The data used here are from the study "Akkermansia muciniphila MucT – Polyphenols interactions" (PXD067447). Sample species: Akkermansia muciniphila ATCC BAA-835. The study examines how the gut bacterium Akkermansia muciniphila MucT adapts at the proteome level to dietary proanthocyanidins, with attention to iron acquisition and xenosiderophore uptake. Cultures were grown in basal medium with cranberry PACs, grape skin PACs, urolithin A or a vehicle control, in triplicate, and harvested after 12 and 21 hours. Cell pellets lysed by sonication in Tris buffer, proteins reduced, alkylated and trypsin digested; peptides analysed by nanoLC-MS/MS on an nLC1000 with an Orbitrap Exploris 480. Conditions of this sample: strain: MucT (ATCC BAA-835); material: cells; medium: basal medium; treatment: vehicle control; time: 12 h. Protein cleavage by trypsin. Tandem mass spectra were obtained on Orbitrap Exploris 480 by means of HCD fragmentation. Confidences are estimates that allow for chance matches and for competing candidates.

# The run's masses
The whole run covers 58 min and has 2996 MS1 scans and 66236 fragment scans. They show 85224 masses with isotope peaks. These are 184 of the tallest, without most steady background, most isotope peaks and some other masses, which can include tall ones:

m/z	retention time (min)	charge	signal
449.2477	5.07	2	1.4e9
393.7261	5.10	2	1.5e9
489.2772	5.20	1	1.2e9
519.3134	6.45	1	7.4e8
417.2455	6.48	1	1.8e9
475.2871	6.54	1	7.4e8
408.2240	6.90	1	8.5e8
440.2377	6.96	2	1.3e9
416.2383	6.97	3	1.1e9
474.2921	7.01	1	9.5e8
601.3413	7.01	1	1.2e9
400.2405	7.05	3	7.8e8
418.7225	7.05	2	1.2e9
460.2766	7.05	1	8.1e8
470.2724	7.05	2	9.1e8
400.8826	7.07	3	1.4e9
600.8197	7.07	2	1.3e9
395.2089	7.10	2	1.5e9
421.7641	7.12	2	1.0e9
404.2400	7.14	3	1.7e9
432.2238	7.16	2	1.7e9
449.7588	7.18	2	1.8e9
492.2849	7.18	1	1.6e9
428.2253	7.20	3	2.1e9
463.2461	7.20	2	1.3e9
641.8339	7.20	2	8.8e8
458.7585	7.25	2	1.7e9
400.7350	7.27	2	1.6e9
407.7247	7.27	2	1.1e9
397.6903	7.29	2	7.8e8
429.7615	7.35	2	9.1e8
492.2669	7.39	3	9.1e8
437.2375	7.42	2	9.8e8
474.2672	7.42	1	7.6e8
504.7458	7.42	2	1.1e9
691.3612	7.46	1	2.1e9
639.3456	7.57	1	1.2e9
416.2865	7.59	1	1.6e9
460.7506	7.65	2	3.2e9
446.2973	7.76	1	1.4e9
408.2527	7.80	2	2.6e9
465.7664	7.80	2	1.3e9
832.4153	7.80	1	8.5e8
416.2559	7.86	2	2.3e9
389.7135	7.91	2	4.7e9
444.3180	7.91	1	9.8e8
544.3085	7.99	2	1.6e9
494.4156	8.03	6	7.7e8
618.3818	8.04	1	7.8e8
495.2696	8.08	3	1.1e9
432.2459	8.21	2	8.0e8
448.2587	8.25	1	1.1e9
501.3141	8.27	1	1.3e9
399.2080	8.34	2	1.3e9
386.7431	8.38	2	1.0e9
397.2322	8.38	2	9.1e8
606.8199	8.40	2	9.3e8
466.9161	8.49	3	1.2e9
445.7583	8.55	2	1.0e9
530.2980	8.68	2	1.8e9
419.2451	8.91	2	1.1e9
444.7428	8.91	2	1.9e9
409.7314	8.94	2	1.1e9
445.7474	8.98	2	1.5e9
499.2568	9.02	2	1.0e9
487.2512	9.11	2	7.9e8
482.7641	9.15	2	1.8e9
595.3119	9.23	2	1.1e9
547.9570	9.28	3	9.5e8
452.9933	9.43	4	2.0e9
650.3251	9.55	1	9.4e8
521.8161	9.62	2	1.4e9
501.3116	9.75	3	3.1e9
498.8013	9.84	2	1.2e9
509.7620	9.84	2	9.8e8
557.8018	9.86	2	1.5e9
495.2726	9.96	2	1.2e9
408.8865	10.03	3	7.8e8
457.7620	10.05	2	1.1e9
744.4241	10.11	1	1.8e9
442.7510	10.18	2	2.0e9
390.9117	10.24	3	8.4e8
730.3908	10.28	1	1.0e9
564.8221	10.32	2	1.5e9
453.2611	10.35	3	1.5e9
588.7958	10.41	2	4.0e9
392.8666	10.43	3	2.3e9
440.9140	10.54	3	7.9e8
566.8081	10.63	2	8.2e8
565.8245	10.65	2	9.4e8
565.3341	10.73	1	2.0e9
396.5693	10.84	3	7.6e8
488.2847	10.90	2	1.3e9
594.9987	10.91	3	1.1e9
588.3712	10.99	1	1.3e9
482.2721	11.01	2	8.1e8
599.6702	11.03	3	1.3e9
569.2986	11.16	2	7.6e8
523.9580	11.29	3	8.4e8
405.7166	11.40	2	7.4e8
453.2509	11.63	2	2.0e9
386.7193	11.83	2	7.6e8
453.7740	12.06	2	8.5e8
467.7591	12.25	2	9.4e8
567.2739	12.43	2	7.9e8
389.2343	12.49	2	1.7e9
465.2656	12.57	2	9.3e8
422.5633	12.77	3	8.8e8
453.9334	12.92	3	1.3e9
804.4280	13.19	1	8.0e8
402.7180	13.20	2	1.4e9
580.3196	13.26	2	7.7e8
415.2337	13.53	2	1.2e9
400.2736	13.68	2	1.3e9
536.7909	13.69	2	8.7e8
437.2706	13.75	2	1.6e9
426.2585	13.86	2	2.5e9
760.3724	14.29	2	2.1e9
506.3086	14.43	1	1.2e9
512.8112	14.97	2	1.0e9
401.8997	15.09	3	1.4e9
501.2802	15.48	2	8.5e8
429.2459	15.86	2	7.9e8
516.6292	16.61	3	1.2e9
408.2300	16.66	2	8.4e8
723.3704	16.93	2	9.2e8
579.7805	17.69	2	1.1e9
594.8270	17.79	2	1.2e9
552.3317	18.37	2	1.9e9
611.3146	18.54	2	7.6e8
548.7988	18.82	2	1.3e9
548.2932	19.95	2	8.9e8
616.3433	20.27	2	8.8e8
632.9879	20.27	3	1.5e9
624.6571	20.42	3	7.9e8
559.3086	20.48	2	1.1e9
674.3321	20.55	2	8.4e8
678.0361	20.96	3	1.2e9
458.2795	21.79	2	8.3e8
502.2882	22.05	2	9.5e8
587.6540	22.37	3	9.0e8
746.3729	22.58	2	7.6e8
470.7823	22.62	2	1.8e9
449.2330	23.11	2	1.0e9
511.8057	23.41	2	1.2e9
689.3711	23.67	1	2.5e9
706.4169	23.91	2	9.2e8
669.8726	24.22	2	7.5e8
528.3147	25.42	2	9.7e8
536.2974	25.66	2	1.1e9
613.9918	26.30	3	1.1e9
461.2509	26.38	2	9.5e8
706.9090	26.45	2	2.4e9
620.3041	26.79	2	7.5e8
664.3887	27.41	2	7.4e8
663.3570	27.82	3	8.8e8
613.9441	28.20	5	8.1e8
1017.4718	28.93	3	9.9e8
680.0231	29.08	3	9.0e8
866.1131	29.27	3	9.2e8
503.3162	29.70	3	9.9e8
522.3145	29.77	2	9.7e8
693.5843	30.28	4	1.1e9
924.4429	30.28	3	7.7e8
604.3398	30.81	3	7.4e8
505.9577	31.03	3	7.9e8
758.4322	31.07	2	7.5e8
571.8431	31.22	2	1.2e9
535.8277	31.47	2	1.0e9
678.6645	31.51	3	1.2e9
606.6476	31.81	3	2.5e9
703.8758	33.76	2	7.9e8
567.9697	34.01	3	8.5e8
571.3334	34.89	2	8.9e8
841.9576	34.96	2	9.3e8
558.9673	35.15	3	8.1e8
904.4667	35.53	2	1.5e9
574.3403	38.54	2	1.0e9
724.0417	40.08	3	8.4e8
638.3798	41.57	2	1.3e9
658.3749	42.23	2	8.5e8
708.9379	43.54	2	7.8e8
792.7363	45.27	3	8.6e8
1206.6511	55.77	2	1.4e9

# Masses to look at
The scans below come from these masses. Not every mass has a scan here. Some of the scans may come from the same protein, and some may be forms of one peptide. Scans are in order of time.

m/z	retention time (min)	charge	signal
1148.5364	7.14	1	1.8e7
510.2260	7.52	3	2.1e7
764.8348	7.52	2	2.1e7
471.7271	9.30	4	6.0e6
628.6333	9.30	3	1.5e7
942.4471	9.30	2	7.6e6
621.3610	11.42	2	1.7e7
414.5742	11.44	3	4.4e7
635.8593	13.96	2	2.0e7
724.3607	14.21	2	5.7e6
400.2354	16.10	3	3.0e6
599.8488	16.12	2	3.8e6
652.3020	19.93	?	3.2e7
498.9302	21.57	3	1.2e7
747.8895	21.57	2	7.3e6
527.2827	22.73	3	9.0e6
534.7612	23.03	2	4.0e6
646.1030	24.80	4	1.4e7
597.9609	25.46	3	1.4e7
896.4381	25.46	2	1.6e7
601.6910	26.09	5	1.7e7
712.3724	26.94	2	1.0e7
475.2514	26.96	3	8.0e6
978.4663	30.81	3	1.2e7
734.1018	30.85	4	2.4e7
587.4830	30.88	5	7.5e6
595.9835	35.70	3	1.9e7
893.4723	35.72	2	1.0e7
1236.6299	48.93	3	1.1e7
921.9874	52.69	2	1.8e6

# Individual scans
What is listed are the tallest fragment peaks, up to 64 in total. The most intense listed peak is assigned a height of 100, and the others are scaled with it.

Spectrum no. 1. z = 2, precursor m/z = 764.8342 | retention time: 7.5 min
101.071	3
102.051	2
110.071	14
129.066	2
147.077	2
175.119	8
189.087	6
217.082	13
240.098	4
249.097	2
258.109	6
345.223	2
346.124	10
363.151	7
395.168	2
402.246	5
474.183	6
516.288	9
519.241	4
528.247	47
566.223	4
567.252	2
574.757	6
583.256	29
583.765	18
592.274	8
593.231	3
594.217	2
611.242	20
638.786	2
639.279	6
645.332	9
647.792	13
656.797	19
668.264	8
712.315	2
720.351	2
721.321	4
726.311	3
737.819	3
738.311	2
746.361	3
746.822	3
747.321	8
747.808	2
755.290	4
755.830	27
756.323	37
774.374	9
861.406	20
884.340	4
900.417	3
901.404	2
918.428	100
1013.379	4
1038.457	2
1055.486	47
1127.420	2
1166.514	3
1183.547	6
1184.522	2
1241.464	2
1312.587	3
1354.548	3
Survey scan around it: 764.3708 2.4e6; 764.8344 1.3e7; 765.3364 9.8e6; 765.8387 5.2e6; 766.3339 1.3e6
Suggested sequence: SEEQHGSEENGGIR
How sure: 0.99
Fragment matches: 101.07: immonium Q, 110.07: immonium H, 175.12: y1, 189.09: a2, 217.08: b2, 240.10: int(EQ-H2O), 258.11: int(EQ), 345.22: y3, 346.12: b3, 395.17: int(EQH), 402.25: y4, 474.18: b4, 516.29: y5, 519.24: y10-H2O(2+), 528.25: y10(2+), 583.77: y11-NH3(2+), 592.27: y11(2+), 593.23: b5-H2O, 594.22: b5-NH3, 611.24: b5, 645.33: y6, 647.79: y12-H2O(2+), 656.80: y12(2+), 668.26: b6, 712.32: y13-H2O(2+), 721.32: y13(2+), 755.29: b7, 755.83: prec-H2O(2+), 756.32: prec-NH3(2+), 774.37: y7, 861.41: y8, 884.34: b8, 900.42: y9-H2O, 901.40: y9-NH3, 918.43: y9, 1013.38: b9, 1038.46: y10-NH3, 1055.49: y10, 1127.42: b10, 1166.51: y11-NH3, 1183.55: y11, 1241.46: b12, 1312.59: y12, 1354.55: b13

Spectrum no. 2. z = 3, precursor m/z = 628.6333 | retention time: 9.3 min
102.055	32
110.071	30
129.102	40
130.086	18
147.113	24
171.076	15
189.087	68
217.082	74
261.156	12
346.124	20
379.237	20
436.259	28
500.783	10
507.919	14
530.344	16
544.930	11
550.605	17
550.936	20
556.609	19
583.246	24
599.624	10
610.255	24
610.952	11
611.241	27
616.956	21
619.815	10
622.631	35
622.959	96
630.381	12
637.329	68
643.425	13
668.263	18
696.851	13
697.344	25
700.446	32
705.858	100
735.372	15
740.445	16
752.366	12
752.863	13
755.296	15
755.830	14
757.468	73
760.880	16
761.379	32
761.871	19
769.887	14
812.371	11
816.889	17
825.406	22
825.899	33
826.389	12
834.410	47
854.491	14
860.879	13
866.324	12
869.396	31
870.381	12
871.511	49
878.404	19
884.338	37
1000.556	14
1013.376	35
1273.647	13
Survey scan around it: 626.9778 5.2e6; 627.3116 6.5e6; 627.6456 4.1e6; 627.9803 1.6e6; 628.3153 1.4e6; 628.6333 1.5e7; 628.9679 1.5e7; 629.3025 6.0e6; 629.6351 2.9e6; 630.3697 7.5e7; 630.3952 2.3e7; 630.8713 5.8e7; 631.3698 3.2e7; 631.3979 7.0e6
Against scan 1, this peptide measures about 355.22 Da heavier. Shared peaks include that scan's b2, b3, b5, b6, b7, b8 and b9. Shifted by that mass: that scan's y1 to 530.34 (y4 here), y3 to 700.45 (y6 here), y4 to 757.47 (y7 here), y5 to 871.51 (y8 here), y6 to 1000.56 (y9 here).
Suggested sequence: SEEQHGSEENGGIRINK
How sure: 0.99
Fragment matches: 102.06: immonium E, 110.07: immonium H, 129.10: y1-H2O, 130.09: y1-NH3, 147.11: y1, 189.09: a2, 217.08: b2, 261.16: y2, 346.12: b3, 379.24: y7(2+), 436.26: y8(2+), 500.78: y9(2+), 530.34: y4, 556.61: y15(3+), 583.25: a5, 599.62: y16(3+), 611.24: b5, 622.63: prec-H2O(3+), 622.96: prec-NH3(3+), 637.33: y12(2+), 643.43: y5, 668.26: b6, 696.85: y13-H2O(2+), 697.34: y13-NH3(2+), 700.45: y6, 705.86: y13(2+), 740.45: y7-NH3, 755.30: b7, 755.83: b14(2+), 757.47: y7, 760.88: y14-H2O(2+), 761.38: y14-NH3(2+), 769.89: y14(2+), 812.37: b15(2+), 825.41: y15-H2O(2+), 825.90: y15-NH3(2+), 834.41: y15(2+), 854.49: y8-NH3, 860.88: b16-NH3(2+), 866.32: b8-H2O, 869.40: b16(2+), 871.51: y8, 884.34: b8, 1000.56: y9, 1013.38: b9, 1273.65: y12

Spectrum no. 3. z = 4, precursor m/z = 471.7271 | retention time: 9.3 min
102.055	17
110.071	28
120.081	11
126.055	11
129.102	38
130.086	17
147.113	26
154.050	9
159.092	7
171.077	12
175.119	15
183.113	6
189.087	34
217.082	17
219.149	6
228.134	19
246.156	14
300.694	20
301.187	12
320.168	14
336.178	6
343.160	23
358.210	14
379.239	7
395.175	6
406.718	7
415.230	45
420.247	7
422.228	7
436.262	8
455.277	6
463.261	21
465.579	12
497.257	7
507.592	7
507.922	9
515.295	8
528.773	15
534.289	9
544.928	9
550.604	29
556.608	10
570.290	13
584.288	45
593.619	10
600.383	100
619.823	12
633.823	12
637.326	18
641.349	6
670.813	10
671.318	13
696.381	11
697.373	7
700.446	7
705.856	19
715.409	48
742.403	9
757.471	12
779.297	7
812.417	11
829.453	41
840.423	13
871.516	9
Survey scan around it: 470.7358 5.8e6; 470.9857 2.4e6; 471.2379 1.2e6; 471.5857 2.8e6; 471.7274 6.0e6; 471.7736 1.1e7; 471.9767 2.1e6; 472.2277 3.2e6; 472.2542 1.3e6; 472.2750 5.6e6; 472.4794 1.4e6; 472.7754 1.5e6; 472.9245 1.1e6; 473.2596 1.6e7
Same neutral mass as scan 2, at another charge and at about the same time. Shared peaks include scan 2's y6, y7, y7(2+), y8, y8(2+), y12(2+), y13(2+) and y15(3+).
Suggested sequence: SEEQHGSEENGGIRINK
How sure: 0.90
Fragment matches: 102.06: immonium E, 110.07: immonium H, 129.10: y1-H2O, 130.09: y1-NH3, 147.11: y1, 189.09: a2, 217.08: b2, 228.13: int(GGI), 379.24: y7(2+), 436.26: y8(2+), 556.61: y15(3+), 637.33: y12(2+), 700.45: y6, 705.86: y13(2+), 757.47: y7, 871.52: y8
Looks chimeric with: RAQVWTHGGVSSK/3 at m/z 471.59, with 420.25: y4, 534.29: y6, 641.35: b5, 742.40: b6

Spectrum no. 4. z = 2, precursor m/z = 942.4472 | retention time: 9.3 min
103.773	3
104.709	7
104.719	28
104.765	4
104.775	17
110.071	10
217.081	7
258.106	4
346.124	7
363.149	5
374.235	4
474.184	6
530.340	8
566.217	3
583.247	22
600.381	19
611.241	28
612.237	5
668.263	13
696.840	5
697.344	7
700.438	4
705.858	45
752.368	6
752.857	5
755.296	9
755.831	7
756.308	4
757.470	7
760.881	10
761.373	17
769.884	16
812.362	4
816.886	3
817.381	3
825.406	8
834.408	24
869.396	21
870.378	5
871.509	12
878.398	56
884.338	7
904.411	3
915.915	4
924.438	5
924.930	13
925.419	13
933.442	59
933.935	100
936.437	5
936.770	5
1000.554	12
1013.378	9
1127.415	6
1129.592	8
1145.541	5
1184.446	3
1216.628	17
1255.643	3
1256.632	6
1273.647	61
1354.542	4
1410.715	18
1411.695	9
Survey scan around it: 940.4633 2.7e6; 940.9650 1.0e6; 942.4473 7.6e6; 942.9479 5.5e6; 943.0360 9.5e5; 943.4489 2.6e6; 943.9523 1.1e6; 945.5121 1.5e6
Same neutral mass as scan 3, in a different charge state and at about the same time. Shared peaks include that scan's b2, y6, y7, y8 and y13(2+).
Suggested sequence: SEEQHGSEENGGIRINK
How sure: 0.99
Fragment matches: 110.07: immonium H, 217.08: b2, 258.11: int(EQ), 346.12: b3, 374.24: y3, 474.18: b4, 530.34: y4, 583.25: a5, 611.24: b5, 612.24: b12-H2O(2+), 668.26: b6, 697.34: y13-NH3(2+), 700.44: y6, 705.86: y13(2+), 755.30: b7, 755.83: b14(2+), 757.47: y7, 760.88: y14-H2O(2+), 761.37: y14-NH3(2+), 769.88: y14(2+), 812.36: b15(2+), 825.41: y15-H2O(2+), 834.41: y15(2+), 869.40: b16(2+), 871.51: y8, 884.34: b8, 933.44: prec-H2O(2+), 933.94: prec-NH3(2+), 1000.55: y9, 1013.38: b9, 1127.42: b10, 1129.59: y10, 1184.45: b11, 1216.63: y11, 1255.64: y12-H2O, 1256.63: y12-NH3, 1273.65: y12, 1354.54: b13, 1410.72: y13

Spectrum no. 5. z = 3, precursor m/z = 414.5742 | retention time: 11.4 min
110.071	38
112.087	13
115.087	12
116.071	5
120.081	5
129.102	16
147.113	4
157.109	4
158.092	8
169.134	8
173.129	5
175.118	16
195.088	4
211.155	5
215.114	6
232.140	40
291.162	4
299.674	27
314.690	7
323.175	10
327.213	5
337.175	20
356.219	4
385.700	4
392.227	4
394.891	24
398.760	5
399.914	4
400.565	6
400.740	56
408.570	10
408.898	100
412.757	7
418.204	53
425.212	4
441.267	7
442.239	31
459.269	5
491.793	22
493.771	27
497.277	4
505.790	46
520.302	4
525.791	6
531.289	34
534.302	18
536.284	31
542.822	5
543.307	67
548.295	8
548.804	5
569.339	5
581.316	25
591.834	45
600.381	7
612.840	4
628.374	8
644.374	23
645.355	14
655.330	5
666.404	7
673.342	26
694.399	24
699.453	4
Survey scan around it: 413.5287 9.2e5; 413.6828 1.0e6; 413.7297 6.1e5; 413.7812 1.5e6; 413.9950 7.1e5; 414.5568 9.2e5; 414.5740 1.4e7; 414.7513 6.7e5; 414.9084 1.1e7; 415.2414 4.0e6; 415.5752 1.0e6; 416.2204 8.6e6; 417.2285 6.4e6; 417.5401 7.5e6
Suggested sequence: RVADRLIGEGR
How sure: 0.99
Fragment matches: 112.09: immonium R-NH3, 120.08: b2-NH3(2+), 157.11: y1-H2O, 158.09: y1-NH3, 175.12: y1, 215.11: y2-NH3, 232.14: y2, 291.16: b5-NH3(2+), 299.67: b5(2+), 327.21: b3, 356.22: b6(2+), 392.23: y7-NH3(2+), 400.74: y7(2+), 408.57: prec-H2O(3+), 408.90: prec-NH3(3+), 412.76: b7(2+), 418.20: y4, 425.21: b4-NH3, 441.27: b8(2+), 442.24: b4, 493.77: y9(2+), 497.28: b9-NH3(2+), 505.79: b9(2+), 525.79: b10-NH3(2+), 531.29: y5, 534.30: b10(2+), 543.31: y10(2+), 581.32: b5-NH3, 644.37: y6, 694.40: b6-NH3

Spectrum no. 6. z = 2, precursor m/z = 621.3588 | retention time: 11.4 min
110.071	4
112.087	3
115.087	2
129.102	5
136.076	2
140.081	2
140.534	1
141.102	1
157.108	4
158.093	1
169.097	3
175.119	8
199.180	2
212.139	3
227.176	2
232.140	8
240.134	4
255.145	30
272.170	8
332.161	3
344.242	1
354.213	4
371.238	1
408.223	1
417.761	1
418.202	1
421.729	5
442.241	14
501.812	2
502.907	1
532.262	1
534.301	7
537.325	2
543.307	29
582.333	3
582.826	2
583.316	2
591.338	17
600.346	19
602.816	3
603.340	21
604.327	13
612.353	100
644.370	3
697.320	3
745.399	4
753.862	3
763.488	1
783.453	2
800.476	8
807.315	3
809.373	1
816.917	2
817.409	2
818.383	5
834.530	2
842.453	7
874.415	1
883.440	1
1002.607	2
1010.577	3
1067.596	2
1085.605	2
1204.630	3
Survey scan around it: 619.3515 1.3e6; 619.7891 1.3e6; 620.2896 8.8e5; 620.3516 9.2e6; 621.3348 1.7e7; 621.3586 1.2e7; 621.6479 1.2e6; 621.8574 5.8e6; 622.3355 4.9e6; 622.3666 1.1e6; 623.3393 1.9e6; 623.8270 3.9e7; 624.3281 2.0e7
The same neutral mass as scan 5, in a different charge state and at about the same time. Recurring here: scan 5's b4, b10(2+), y1, y2, y4, y6 and y10(2+).
Suggested sequence: RVADRLIGEGR
How sure: 0.99
Fragment matches: 112.09: immonium R-NH3, 157.11: y1-H2O, 158.09: y1-NH3, 175.12: y1, 199.18: int(LI-CO), 227.18: int(LI), 232.14: y2, 418.20: y4, 442.24: b4, 534.30: b10(2+), 543.31: y10(2+), 612.35: prec-H2O(2+), 644.37: y6, 783.45: y7-NH3, 800.48: y7, 1010.58: b9, 1067.60: b10, 1085.61: y10

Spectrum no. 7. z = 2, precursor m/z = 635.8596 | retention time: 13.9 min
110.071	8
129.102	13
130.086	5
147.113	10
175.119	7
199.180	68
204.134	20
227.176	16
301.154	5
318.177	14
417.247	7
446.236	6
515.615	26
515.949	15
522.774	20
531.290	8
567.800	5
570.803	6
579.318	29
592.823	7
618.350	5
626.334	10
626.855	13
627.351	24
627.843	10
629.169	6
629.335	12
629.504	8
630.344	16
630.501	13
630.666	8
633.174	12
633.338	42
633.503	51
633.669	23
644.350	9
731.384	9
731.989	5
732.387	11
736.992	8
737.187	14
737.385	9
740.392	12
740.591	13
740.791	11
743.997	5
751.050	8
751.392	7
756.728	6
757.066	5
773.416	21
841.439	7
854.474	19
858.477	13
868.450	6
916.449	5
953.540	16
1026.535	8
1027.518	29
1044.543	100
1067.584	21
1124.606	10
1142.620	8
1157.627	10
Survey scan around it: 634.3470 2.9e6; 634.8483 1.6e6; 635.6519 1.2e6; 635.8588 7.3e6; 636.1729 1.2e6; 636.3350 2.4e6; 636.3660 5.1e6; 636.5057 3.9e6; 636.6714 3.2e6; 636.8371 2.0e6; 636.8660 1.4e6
Suggested sequence: LIGEGRVEVNGK
How sure: 0.99
Fragment matches: 129.10: y1-H2O, 130.09: y1-NH3, 147.11: y1, 199.18: a2, 204.13: y2, 227.18: b2, 301.15: y3-NH3, 318.18: y3, 417.25: y4, 522.77: y10(2+), 570.80: y11-NH3(2+), 579.32: y11(2+), 626.86: prec-H2O(2+), 627.35: prec-NH3(2+), 854.47: b8, 858.48: y8, 953.54: b9, 1026.54: y10-H2O, 1027.52: y10-NH3, 1044.54: y10, 1067.58: b10, 1124.61: b11, 1157.63: y11

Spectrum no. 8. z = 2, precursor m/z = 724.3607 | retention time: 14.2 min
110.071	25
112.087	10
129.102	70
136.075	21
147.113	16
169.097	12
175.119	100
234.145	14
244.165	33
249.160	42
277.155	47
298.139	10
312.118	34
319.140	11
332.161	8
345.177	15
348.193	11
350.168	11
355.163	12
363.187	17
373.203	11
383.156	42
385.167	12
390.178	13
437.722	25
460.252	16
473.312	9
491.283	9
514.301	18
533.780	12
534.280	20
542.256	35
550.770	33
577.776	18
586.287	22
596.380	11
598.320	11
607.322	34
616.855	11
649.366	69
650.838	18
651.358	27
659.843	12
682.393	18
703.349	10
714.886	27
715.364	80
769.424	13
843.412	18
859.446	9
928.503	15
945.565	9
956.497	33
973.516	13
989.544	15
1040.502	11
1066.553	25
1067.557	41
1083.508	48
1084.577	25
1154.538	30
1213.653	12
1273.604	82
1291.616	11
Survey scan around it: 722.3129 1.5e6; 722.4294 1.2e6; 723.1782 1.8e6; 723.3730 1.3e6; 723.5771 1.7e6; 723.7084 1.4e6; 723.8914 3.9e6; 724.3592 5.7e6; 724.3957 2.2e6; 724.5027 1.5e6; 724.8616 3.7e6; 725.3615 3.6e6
Suggested sequence: YLAPEEREAVDR
How sure: 0.99
Fragment matches: 112.09: immonium R-NH3, 136.08: immonium Y, 169.10: int(AP), 175.12: y1, 249.16: a2, 277.16: b2, 298.14: int(APE), 348.19: b3, 373.20: y6(2+), 437.72: y7(2+), 460.25: y4, 542.26: y9-NH3(2+), 550.77: y9(2+), 577.78: y10-NH3(2+), 586.29: y10(2+), 715.36: prec-H2O(2+), 1083.51: y9-NH3, 1154.54: y10-NH3, 1273.60: b11

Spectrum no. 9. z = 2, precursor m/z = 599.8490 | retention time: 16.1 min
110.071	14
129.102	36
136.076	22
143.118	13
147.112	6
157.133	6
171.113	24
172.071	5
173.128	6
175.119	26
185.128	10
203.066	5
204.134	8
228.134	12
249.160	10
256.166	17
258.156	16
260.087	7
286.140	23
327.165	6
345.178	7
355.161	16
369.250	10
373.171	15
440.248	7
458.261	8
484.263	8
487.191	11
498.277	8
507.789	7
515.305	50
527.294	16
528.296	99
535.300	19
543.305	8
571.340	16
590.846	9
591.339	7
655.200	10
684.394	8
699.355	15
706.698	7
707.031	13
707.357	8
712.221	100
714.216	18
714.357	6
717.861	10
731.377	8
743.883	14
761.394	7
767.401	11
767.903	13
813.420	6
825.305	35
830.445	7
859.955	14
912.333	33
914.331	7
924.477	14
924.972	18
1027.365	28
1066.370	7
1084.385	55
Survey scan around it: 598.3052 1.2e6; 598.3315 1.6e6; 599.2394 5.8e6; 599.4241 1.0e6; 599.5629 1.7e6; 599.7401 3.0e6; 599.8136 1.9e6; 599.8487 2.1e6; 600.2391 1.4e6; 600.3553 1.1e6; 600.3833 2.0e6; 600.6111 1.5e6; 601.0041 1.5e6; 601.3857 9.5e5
Suggested sequence: LAALVTDPSRR
How sure: 0.99
Fragment matches: 157.13: a2, 175.12: y1, 185.13: b2, 256.17: b3, 369.25: b4, 498.28: y4-NH3, 507.79: y9(2+), 515.31: y4, 543.31: y10(2+), 590.85: prec-H2O(2+), 591.34: prec-NH3(2+), 684.39: b7, 714.36: y6-NH3, 731.38: y6, 813.42: y7-NH3, 830.45: y7

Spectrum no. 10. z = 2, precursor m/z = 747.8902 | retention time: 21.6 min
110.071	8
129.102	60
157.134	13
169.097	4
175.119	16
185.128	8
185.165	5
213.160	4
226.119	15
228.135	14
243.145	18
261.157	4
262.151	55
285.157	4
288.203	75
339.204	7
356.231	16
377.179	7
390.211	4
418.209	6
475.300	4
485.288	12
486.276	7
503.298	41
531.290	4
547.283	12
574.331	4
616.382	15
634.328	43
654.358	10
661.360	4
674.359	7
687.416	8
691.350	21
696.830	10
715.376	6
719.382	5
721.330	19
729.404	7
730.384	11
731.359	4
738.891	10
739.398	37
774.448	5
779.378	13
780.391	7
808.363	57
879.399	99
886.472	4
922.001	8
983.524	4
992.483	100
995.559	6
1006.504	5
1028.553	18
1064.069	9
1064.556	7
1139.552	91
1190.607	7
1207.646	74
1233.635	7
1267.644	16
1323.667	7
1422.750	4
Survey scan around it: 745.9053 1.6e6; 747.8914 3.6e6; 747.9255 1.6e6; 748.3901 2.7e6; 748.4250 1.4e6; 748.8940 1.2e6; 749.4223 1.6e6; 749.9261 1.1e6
Suggested sequence: INKFLASC(pam)GIDSR
How sure: 0.90
Fragment matches: 157.13: int(LA-CO), 175.12: y1, 185.13: int(LA), 228.14: b2, 243.15: int(NK), 262.15: y2, 339.20: b3-NH3, 356.23: b3, 377.18: y3, 390.21: int(NKF), 475.30: a4, 485.29: b4-H2O, 486.28: b4-NH3, 503.30: b4, 547.28: y5, 616.38: b5, 634.33: y11(2+), 687.42: b6, 691.35: y12(2+), 721.33: y6, 738.89: prec-H2O(2+), 774.45: b7, 808.36: y7, 879.40: y8, 992.48: y9, 1139.55: y10, 1233.64: b11, 1267.64: y11

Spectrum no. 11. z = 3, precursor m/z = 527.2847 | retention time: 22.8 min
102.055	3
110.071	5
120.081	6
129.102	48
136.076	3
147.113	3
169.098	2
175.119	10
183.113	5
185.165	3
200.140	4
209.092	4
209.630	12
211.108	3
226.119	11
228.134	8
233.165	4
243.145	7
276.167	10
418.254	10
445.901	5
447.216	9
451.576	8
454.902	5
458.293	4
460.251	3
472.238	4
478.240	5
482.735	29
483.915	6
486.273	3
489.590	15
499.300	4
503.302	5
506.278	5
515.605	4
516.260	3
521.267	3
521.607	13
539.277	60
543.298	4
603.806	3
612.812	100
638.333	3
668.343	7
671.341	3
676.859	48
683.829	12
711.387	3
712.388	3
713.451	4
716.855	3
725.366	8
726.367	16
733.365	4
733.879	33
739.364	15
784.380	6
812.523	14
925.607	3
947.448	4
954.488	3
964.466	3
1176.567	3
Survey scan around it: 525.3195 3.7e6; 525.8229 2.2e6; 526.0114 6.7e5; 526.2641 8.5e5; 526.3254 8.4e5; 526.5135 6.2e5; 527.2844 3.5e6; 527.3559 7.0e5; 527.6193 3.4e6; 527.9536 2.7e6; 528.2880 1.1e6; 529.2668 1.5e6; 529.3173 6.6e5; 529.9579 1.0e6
Relative to scan 10, the neutral mass is about 85.07 Da heavier. The peaks in common include that scan's b2, b4 and y1. Moved by the same mass, divided by the ion's charge: scan 10's y8 to 964.47 (y9 here), y11(2+) to 676.86 (y12(2+) here), y12(2+) to 733.88 (y13(2+) here).
Suggested sequence: INKFLASCGIDSRR
How sure: 0.99
Fragment matches: 120.08: immonium F, 175.12: y1, 200.14: a2, 209.63: y3(2+), 211.11: b2-NH3, 228.13: b2, 243.15: b4-H2O(2+), 418.25: y3, 447.22: y8(2+), 451.58: y12(3+), 482.74: y9(2+), 486.27: b4-NH3, 489.59: y13(3+), 503.30: b4, 521.61: prec-NH3(3+), 539.28: y10(2+), 603.81: y11-H2O(2+), 612.81: y11(2+), 668.34: y12-NH3(2+), 676.86: y12(2+), 725.37: y13-NH3(2+), 733.88: y13(2+), 964.47: y9

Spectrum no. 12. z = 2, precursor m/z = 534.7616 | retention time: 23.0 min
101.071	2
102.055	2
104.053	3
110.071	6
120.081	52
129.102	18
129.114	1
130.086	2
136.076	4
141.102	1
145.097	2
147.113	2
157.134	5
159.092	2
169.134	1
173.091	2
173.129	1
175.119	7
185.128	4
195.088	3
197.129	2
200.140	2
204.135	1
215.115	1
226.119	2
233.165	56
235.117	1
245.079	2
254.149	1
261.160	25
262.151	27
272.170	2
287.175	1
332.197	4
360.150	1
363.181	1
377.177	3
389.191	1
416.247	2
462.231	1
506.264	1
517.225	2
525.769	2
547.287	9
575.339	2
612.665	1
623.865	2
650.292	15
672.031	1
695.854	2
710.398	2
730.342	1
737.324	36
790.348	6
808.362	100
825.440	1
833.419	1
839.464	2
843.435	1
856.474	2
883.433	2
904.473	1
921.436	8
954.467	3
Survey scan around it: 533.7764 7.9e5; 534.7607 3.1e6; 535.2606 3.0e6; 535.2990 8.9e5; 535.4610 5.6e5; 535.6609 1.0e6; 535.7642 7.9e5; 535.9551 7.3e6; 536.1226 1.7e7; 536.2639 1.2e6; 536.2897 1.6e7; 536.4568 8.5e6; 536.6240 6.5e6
Relative to scan 10, this peptide measures about 426.26 Da lighter. Recurring here: that scan's y1, y2, y3 and y5. Moved by the same mass: that scan's b6 to 261.16 (b2 here).
Suggested sequence: FLASCGIDSR
How sure: 0.99
Fragment matches: 120.08: immonium F, 129.11: immonium R, 157.13: int(LA-CO), 175.12: y1, 185.13: int(LA), 233.17: a2, 261.16: b2, 262.15: y2, 332.20: b3, 360.15: y3-NH3, 377.18: y3, 547.29: y5, 650.29: y6, 737.32: y7, 790.35: y8-H2O, 808.36: y8

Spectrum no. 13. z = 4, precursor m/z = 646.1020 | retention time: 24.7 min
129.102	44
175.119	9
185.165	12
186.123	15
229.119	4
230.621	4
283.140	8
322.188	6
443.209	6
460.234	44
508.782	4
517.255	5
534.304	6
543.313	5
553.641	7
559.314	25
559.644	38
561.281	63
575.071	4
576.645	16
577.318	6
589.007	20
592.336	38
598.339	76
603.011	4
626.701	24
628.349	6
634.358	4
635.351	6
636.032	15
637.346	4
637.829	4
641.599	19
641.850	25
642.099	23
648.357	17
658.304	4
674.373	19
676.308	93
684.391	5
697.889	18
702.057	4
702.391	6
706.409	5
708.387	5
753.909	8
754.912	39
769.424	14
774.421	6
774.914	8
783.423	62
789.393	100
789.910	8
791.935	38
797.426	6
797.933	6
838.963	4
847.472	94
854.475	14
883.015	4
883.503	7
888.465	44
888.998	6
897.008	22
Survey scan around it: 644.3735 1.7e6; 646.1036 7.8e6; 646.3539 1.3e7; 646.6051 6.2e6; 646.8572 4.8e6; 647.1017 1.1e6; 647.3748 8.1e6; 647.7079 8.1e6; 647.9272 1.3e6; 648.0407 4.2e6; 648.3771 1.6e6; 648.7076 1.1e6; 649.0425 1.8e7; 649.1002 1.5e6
Suggested sequence: VADRLIGEGRVEVNGKVIDTPGMR
How sure: 0.99
Fragment matches: 175.12: y1, 186.12: int(GK), 229.12: int(VE), 230.62: y4(2+), 443.21: y4-NH3, 460.23: y4, 508.78: y9(2+), 534.30: b10(2+), 561.28: y5, 576.65: y16(3+), 598.34: b17(3+), 636.03: b18(3+), 641.60: prec-H2O(4+), 641.85: prec-NH3(4+), 642.10: prec-NH3(4+) iso1, 648.36: b12(2+), 674.37: b19(3+), 676.31: y6, 697.89: b13(2+), 754.91: b14(2+), 774.42: b15-H2O(2+), 774.91: b15-NH3(2+), 783.42: b15(2+), 789.39: y7, 838.96: b16-NH3(2+), 847.47: b16(2+), 854.48: b8, 888.47: y8, 897.01: b17(2+)

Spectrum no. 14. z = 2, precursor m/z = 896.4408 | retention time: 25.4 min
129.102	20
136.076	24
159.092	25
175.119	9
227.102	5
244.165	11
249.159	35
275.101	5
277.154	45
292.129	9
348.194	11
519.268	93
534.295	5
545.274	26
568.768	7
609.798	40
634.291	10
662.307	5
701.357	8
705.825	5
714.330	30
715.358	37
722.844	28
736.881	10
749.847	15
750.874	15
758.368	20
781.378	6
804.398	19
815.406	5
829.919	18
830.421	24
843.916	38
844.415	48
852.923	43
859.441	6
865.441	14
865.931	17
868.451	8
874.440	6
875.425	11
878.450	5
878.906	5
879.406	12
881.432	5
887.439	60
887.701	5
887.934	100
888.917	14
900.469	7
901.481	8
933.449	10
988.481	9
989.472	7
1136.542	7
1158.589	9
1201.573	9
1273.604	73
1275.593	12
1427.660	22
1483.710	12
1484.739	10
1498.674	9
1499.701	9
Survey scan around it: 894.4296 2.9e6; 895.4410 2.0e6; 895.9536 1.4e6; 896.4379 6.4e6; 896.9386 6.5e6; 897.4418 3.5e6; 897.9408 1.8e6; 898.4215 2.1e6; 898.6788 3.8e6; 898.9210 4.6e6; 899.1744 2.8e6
Against scan 8, this peptide measures about 344.16 Da heavier. Recurring here: that scan's b2, b3 and b11. Moved by the same mass, divided by the ion's charge: scan 8's y1 to 519.27 (y4 here), y4 to 804.40 (y7 here), y6(2+) to 545.27 (y9(2+) here), y7(2+) to 609.80 (y10(2+) here), y9(2+) to 722.84 (y12(2+) here).
Suggested sequence: YLAPEEREAVDRAWS
How sure: 0.99
Fragment matches: 136.08: immonium Y, 159.09: immonium W, 227.10: int(PE), 249.16: a2, 277.15: b2, 292.13: y2, 348.19: b3, 519.27: y4, 545.27: y9(2+), 609.80: y10(2+), 634.29: y5, 714.33: y12-NH3(2+), 715.36: b12(2+), 722.84: y12(2+), 749.85: y13-NH3(2+), 750.87: b13(2+), 758.37: y13(2+), 804.40: y7, 843.92: b14(2+), 844.42: b14(2+) iso1, 859.44: b7, 887.44: prec-H2O(2+), 887.93: prec-NH3(2+), 933.45: y8, 988.48: b8, 1158.59: b10, 1201.57: y10-NH3, 1273.60: b11, 1427.66: y12-NH3, 1483.71: b13-NH3, 1498.67: y13-NH3

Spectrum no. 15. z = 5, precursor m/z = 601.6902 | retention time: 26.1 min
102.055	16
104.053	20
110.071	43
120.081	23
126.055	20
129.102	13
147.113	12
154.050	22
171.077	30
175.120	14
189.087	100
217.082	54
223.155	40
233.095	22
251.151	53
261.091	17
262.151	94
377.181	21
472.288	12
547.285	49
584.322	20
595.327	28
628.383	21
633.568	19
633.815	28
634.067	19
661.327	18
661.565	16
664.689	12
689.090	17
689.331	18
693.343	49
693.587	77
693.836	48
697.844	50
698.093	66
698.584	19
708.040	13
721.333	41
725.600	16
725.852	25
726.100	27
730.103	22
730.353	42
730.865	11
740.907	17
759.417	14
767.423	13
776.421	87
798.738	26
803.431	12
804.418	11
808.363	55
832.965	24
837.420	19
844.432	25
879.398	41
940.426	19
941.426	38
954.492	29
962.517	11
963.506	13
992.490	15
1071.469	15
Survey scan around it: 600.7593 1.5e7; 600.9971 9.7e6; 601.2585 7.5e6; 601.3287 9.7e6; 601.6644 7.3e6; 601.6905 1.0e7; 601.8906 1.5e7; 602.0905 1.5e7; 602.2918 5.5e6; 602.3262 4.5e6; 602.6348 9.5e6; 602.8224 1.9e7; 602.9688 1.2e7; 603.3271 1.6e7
Suggested sequence: SEEQHGSEENGGIRINKFLASC(pam)GIDSR
How sure: 0.40
Fragment matches: 102.06: immonium E, 110.07: immonium H, 120.08: immonium F, 175.12: y1, 189.09: a2, 217.08: b2, 262.15: y2, 377.18: y3, 547.29: y5, 664.69: y18(3+), 721.33: y6, 798.74: y22(3+), 808.36: y7, 844.43: y23(3+), 879.40: y8, 992.49: y9

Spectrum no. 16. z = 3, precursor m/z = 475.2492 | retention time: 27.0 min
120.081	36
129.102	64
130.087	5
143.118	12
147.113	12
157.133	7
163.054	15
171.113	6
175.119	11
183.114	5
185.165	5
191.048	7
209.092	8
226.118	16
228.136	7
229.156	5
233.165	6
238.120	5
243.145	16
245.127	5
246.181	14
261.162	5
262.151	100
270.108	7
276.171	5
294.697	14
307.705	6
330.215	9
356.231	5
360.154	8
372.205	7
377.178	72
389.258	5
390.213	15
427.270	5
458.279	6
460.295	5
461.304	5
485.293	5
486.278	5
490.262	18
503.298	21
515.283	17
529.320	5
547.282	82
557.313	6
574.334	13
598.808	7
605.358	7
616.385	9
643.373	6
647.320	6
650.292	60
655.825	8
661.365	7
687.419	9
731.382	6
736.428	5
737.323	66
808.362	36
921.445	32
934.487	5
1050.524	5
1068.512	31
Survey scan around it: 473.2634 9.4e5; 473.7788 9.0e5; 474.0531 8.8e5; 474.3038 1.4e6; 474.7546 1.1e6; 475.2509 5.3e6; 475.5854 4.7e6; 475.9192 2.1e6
Relative to scan 10, this peptide measures about 71.04 Da lighter. Shared peaks include scan 10's b3, b4, b5, b6, y1, y2, y3 and y5. Shifted by that mass: scan 10's y6 to 650.29, y7 to 737.32, y8 to 808.36, y9 to 921.45, y10 to 1068.51.
Suggested sequence: INKFLASCGIDSR
How sure: 0.99
Fragment matches: 120.08: immonium F, 143.12: int(GI-CO), 163.05: int(SC-CO), 171.11: int(GI), 175.12: y1, 191.05: int(SC), 228.14: b2, 233.17: int(FL-CO), 243.15: b4-H2O(2+), 245.13: y2-NH3, 261.16: int(FL), 262.15: y2, 276.17: int(KF), 356.23: b3, 360.15: y3-NH3, 377.18: y3, 390.21: int(NKF), 460.30: int(KFLA), 490.26: y4, 503.30: b4, 515.28: b10-H2O(2+), 547.28: y5, 598.81: y11(2+), 616.39: b5, 647.32: y12-NH3(2+), 650.29: y6, 655.83: y12(2+), 687.42: b6, 737.32: y7, 808.36: y8, 921.45: y9, 934.49: b9, 1068.51: y10

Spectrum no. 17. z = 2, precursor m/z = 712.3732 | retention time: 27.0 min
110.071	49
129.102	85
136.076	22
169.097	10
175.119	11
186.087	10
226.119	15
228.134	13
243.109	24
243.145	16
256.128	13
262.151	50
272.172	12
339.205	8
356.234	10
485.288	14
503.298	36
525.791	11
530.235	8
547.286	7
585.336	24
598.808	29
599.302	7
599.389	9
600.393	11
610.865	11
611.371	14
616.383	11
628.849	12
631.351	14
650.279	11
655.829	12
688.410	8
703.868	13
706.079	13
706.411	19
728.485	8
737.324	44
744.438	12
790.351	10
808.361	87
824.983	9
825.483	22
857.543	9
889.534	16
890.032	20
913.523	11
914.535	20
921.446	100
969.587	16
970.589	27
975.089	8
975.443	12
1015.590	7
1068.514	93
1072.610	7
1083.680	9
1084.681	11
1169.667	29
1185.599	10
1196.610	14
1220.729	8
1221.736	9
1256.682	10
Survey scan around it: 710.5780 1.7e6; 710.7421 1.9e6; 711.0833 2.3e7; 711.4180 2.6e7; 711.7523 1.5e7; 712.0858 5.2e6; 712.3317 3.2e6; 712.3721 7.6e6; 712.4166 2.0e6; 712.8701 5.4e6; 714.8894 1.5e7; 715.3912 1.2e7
Same neutral mass as scan 16, at another charge and at about the same time. The peaks in common include that scan's y2, y5, y7, y8, y9, y10, y11(2+) and y12(2+).
Suggested sequence: INKFLASCGIDSR
How sure: 0.99
Fragment matches: 175.12: y1, 228.13: b2, 243.15: int(NK), 262.15: y2, 339.21: b3-NH3, 485.29: b4-H2O, 503.30: b4, 547.29: y5, 598.81: y11(2+), 616.38: b5, 655.83: y12(2+), 737.32: y7, 790.35: y8-H2O, 808.36: y8, 921.45: y9, 1068.51: y10, 1196.61: y11

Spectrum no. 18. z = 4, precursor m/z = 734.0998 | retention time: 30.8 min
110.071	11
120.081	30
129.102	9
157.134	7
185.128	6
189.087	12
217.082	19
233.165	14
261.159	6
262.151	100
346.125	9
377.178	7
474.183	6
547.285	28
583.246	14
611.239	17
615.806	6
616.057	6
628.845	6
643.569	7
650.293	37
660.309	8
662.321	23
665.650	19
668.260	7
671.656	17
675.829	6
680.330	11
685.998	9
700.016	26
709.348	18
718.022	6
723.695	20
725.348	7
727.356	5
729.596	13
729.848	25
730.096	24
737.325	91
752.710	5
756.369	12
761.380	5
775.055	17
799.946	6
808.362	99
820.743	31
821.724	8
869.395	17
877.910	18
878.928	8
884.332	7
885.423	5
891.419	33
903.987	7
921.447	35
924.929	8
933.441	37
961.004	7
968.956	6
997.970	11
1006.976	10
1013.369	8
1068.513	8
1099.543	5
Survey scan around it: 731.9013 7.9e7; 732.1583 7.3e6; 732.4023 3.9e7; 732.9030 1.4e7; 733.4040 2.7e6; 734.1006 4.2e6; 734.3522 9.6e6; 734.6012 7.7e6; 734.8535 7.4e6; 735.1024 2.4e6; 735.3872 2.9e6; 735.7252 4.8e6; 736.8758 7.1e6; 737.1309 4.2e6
Relative to scan 4, the neutral mass is about 1049.49 Da heavier. Recurring here: that scan's b2, b3, b4, b5, b6, b8 and b16(2+).
Suggested sequence: SEEQHGSEENGGIRINKFLASCGIDSR
How sure: 0.99
Fragment matches: 110.07: immonium H, 120.08: immonium F, 157.13: int(LA-CO), 185.13: int(LA), 189.09: a2, 217.08: b2, 233.17: int(FL-CO), 261.16: int(FL), 262.15: y2, 346.13: b3, 377.18: y3, 474.18: b4, 547.29: y5, 583.25: a5, 611.24: b5, 650.29: y6, 668.26: b6, 671.66: b18(3+), 709.35: b19(3+), 729.60: prec-H2O(4+), 729.85: prec-NH3(4+), 730.10: prec-NH3(4+) iso1, 737.33: y7, 775.06: y22(3+), 808.36: y8, 820.74: y23(3+), 869.40: b16(2+), 884.33: b8, 891.42: b25(3+), 903.99: y17(2+), 921.45: y9, 924.93: b17-NH3(2+), 933.44: b17(2+), 961.00: y18(2+), 997.97: b18-H2O(2+), 1006.98: b18(2+), 1068.51: y10

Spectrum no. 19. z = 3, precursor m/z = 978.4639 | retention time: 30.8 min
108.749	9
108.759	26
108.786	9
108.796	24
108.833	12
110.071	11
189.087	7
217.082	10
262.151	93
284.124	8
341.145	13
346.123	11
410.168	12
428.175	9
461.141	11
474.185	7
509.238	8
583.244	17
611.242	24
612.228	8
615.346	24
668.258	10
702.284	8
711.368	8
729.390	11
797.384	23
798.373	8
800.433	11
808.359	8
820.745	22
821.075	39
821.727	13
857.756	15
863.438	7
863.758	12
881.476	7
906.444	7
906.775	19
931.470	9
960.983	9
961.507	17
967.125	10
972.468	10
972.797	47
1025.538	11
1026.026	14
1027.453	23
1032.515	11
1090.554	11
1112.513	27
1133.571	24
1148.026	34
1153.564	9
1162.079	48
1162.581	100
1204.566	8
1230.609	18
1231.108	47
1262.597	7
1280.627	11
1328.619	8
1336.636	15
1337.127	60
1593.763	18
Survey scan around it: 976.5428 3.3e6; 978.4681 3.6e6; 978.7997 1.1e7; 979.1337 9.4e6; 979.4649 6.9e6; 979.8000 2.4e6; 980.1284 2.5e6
The same neutral mass as scan 18, in a different charge state and at about the same time. Recurring here: that scan's b2, b3, b4, b5, b6, y2 and y8.
Suggested sequence: SEEQHGSEENGGIRINKFLASCGIDSR
How sure: 0.90
Fragment matches: 110.07: immonium H, 189.09: a2, 217.08: b2, 262.15: y2, 346.12: b3, 474.19: b4, 583.24: a5, 611.24: b5, 612.23: b12-H2O(2+), 668.26: b6, 808.36: y8, 906.44: y25(3+), 906.78: y25(3+) iso1, 972.47: prec-H2O(3+), 972.80: prec-NH3(3+), 1025.54: y19(2+), 1133.57: y21(2+), 1153.56: y22-NH3(2+), 1162.08: y22(2+), 1162.58: y22(2+) iso1, 1230.61: y23(2+), 1231.11: y23(2+) iso1, 1336.64: b25(2+)

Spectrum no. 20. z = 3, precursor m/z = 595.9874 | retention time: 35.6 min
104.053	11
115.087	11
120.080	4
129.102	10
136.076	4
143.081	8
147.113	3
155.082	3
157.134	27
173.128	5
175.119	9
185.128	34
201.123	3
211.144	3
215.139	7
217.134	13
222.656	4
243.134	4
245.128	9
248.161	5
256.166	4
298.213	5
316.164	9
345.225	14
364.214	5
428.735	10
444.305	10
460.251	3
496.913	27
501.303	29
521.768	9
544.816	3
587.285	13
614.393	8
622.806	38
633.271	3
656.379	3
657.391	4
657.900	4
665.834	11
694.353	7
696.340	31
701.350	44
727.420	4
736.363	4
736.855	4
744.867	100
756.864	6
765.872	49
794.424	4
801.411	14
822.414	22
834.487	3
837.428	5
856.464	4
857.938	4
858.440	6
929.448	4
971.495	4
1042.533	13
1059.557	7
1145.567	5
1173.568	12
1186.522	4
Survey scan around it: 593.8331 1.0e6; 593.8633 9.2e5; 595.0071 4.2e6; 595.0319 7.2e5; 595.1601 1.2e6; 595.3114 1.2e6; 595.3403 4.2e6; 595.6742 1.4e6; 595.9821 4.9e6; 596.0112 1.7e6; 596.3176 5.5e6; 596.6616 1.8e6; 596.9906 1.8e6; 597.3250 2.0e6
Suggested sequence: ALLPFAMADEAPDIRR
How sure: 0.90
Fragment matches: 104.05: immonium M, 120.08: immonium F, 157.13: a2, 175.12: y1, 185.13: b2, 211.14: int(LP), 217.13: int(PF-CO), 222.66: y3(2+), 245.13: int(PF), 298.21: b3, 316.16: int(PFA), 364.21: y6(2+), 428.74: y7(2+), 444.31: y3, 496.91: y13(3+), 521.77: y9(2+), 587.29: y10(2+), 622.81: y11(2+), 633.27: int(PFAMAD), 656.38: y5, 696.34: y12(2+), 727.42: y6, 744.87: y13(2+), 801.41: y14(2+), 856.46: y7, 971.50: y8, 1042.53: y9, 1173.57: y10

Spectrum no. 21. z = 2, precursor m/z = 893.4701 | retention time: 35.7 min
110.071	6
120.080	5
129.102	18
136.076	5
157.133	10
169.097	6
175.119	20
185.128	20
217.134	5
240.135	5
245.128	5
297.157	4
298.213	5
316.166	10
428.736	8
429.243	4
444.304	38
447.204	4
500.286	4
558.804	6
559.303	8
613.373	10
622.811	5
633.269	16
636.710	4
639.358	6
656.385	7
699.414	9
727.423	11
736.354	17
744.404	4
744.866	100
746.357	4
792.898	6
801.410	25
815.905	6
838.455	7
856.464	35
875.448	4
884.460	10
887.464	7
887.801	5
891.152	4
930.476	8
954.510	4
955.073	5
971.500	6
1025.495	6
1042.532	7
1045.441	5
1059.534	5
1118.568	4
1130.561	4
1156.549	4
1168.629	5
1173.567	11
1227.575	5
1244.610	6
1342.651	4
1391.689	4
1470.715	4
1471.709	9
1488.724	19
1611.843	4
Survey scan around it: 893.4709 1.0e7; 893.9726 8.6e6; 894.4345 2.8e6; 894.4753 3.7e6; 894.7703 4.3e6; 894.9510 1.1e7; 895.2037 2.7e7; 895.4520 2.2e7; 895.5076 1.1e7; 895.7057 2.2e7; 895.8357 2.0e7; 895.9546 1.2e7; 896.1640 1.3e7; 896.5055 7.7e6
The same neutral mass as scan 20, at another charge and at about the same time. Recurring here: scan 20's y6, y7, y8, y9, y10, y11(2+), y13(2+) and y14(2+).
Suggested sequence: ALLPFAMADEAPDIRR
How sure: 0.99
Fragment matches: 120.08: immonium F, 157.13: a2, 169.10: int(AP), 175.12: y1, 185.13: b2, 217.13: int(PF-CO), 245.13: int(PF), 298.21: b3, 316.17: int(PFA), 444.30: y3, 447.20: int(PFAM), 613.37: b6, 622.81: y11(2+), 633.27: int(PFAMAD), 639.36: y5-NH3, 656.39: y5, 727.42: y6, 736.35: y13-NH3(2+), 744.40: b7, 744.87: y13(2+), 792.90: y14-NH3(2+), 801.41: y14(2+), 838.46: y7-H2O, 856.46: y7, 884.46: prec-H2O(2+), 930.48: b9, 971.50: y8, 1025.50: y9-NH3, 1042.53: y9, 1059.53: b10, 1130.56: b11, 1156.55: y10-NH3, 1173.57: y10, 1227.58: y11-NH3, 1244.61: y11, 1342.65: b13, 1391.69: y12, 1470.72: y13-H2O, 1471.71: y13-NH3, 1488.72: y13, 1611.84: b15

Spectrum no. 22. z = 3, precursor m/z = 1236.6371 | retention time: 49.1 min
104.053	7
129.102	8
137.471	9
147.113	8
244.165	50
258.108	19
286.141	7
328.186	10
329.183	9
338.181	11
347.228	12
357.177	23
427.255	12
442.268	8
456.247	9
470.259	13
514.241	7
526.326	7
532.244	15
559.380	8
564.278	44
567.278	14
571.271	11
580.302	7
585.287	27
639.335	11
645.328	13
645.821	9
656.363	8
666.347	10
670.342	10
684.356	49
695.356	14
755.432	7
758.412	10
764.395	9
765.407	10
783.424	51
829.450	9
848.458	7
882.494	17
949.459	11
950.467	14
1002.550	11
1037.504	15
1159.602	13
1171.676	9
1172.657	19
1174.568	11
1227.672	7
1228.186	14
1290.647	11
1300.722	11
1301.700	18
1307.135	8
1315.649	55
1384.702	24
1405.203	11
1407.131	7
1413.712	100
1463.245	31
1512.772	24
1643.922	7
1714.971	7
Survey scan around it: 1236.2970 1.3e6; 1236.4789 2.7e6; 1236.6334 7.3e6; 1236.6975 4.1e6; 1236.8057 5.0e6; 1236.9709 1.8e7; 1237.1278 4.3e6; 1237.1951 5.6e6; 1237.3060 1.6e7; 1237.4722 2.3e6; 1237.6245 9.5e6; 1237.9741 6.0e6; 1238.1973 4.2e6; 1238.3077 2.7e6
Suggested sequence: AGEVLDVVVPVPSWQFTNSAVQPLHSWSIPEYR
How sure: 0.99
Fragment matches: 258.11: b3, 286.14: int(GEV), 328.19: int(VLD), 329.18: a4, 338.18: y2, 357.18: b4, 427.26: int(VLDV), 442.27: a5, 470.26: b5, 564.28: y4, 567.28: b6-H2O, 585.29: b6, 656.36: a7, 666.35: b7-H2O, 684.36: b7, 695.36: int(PVPSWQ), 755.43: a8, 764.40: y6, 765.41: b8-H2O, 783.42: b8, 882.49: b9, 950.47: y7, 1037.50: y8, 1174.57: y9, 1307.14: y22-NH3(2+), 1315.65: y22(2+), 1384.70: y11, 1405.20: y24-NH3(2+), 1413.71: y24(2+), 1463.25: y25(2+), 1512.77: y12
Looks chimeric with: ATMEVILATKIEGLGAEADLVTVK/2 at m/z 1236.68, with 147.11: y1, 347.23: y3, 532.24: b5, 559.38: y5, 645.33: b6, 758.41: b7, 829.45: b8, 1002.55: y10, 1171.68: b11, 1172.66: y12, 1300.72: b12, 1301.70: y13, 1643.92: y16

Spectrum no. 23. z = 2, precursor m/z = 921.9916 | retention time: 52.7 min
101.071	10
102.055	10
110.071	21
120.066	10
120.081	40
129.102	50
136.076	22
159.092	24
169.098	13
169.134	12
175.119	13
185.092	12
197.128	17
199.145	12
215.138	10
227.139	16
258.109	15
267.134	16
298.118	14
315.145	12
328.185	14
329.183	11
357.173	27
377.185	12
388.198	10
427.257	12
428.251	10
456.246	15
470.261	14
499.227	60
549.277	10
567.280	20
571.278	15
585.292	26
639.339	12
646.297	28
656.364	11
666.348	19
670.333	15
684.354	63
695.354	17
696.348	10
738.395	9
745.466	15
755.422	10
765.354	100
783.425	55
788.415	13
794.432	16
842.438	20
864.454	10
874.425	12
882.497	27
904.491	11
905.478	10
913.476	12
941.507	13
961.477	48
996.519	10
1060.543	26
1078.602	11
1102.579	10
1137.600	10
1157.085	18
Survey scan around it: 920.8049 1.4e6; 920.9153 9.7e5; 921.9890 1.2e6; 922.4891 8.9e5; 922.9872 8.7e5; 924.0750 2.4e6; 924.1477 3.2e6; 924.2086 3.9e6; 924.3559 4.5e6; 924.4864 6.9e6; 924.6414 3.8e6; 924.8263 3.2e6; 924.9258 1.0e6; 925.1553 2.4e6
Relative to scan 22, this peptide measures about 1864.92 Da lighter. Recurring here: scan 22's b3, b4, b5, b6, b7, b8 and b9.
Suggested sequence: AGEVLDVVVPVPSWQFT
How sure: 0.99
Fragment matches: 101.07: a2, 102.06: y1-H2O, 120.07: y1, 120.08: immonium F, 159.09: immonium W, 169.13: int(VP-CO), 185.09: int(PS), 197.13: int(VP), 199.15: int(VV), 258.11: b3, 267.13: y2, 315.15: int(WQ), 328.19: int(VLD), 329.18: a4, 357.17: b4, 377.19: y3-H2O, 427.26: int(VLDV), 470.26: b5, 499.23: int(PSWQ), 567.28: b6-H2O, 585.29: b6, 646.30: int(PSWQF), 656.36: a7, 666.35: b7-H2O, 684.35: b7, 695.35: int(PVPSWQ), 765.35: y6, 783.43: b8, 882.50: b9, 913.48: prec-NH3(2+), 961.48: y8, 1060.54: y9, 1078.60: b11

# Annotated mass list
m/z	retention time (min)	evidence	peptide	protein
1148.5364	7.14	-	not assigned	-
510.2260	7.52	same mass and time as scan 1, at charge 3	SEEQHGSEENGGIR	Pseudouridine synthase (B2UMD6)
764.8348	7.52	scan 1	SEEQHGSEENGGIR	Pseudouridine synthase (B2UMD6)
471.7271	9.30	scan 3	SEEQHGSEENGGIRINK	Pseudouridine synthase (B2UMD6)
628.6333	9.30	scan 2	SEEQHGSEENGGIRINK	Pseudouridine synthase (B2UMD6)
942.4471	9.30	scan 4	SEEQHGSEENGGIRINK	Pseudouridine synthase (B2UMD6)
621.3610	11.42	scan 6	RVADRLIGEGR	Pseudouridine synthase (B2UMD6)
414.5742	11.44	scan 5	RVADRLIGEGR	Pseudouridine synthase (B2UMD6)
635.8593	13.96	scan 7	LIGEGRVEVNGK	Pseudouridine synthase (B2UMD6)
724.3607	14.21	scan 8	YLAPEEREAVDR	Uncharacterized protein (B2URL2)
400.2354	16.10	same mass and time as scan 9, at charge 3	LAALVTDPSRR	Uncharacterized protein (B2URL2)
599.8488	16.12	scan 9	LAALVTDPSRR	Uncharacterized protein (B2URL2)
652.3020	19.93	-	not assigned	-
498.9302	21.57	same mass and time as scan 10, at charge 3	INKFLASC(pam)GIDSR	Pseudouridine synthase (B2UMD6)
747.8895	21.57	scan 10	INKFLASC(pam)GIDSR	Pseudouridine synthase (B2UMD6)
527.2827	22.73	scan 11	INKFLASCGIDSRR	Pseudouridine synthase (B2UMD6)
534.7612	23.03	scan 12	FLASCGIDSR	Pseudouridine synthase (B2UMD6)
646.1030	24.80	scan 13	VADRLIGEGRVEVNGKVIDTPGMR	Pseudouridine synthase (B2UMD6)
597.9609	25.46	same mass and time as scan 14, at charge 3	YLAPEEREAVDRAWS	Uncharacterized protein (B2URL2)
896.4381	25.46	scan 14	YLAPEEREAVDRAWS	Uncharacterized protein (B2URL2)
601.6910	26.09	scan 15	SEEQHGSEENGGIRINKFLASC(pam)GIDSR (only a guess)	Pseudouridine synthase (B2UMD6), if the peptide is right
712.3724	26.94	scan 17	INKFLASCGIDSR	Pseudouridine synthase (B2UMD6)
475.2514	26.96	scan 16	INKFLASCGIDSR	Pseudouridine synthase (B2UMD6)
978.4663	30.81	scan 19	SEEQHGSEENGGIRINKFLASCGIDSR	Pseudouridine synthase (B2UMD6)
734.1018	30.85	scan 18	SEEQHGSEENGGIRINKFLASCGIDSR	Pseudouridine synthase (B2UMD6)
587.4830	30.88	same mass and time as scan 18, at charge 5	SEEQHGSEENGGIRINKFLASCGIDSR	Pseudouridine synthase (B2UMD6)
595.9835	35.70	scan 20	ALLPFAMADEAPDIRR	Uncharacterized protein (B2URL2)
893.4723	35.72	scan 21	ALLPFAMADEAPDIRR	Uncharacterized protein (B2URL2)
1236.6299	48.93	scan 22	AGEVLDVVVPVPSWQFTNSAVQPLHSWSIPEYR	Uncharacterized protein (B2URL2)
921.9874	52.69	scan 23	AGEVLDVVVPVPSWQFT	Uncharacterized protein (B2URL2)

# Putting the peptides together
- Scans 1, 2, 3, 4, 5, 6, 7, 10, 11, 12, 13, 16, 17, 18 and 19: 9 peptides of Pseudouridine synthase (Amuc_0242, B2UMD6). These scans cover residues 2-53 of its 467 residues. Scan 15 may belong here too.
- Scans 8, 9, 14, 20, 21, 22 and 23: 6 peptides of Uncharacterized protein (Amuc_1272, B2URL2). These scans cover residues 17-27, 93-108, 222-254 and 264-278 of its 278 residues.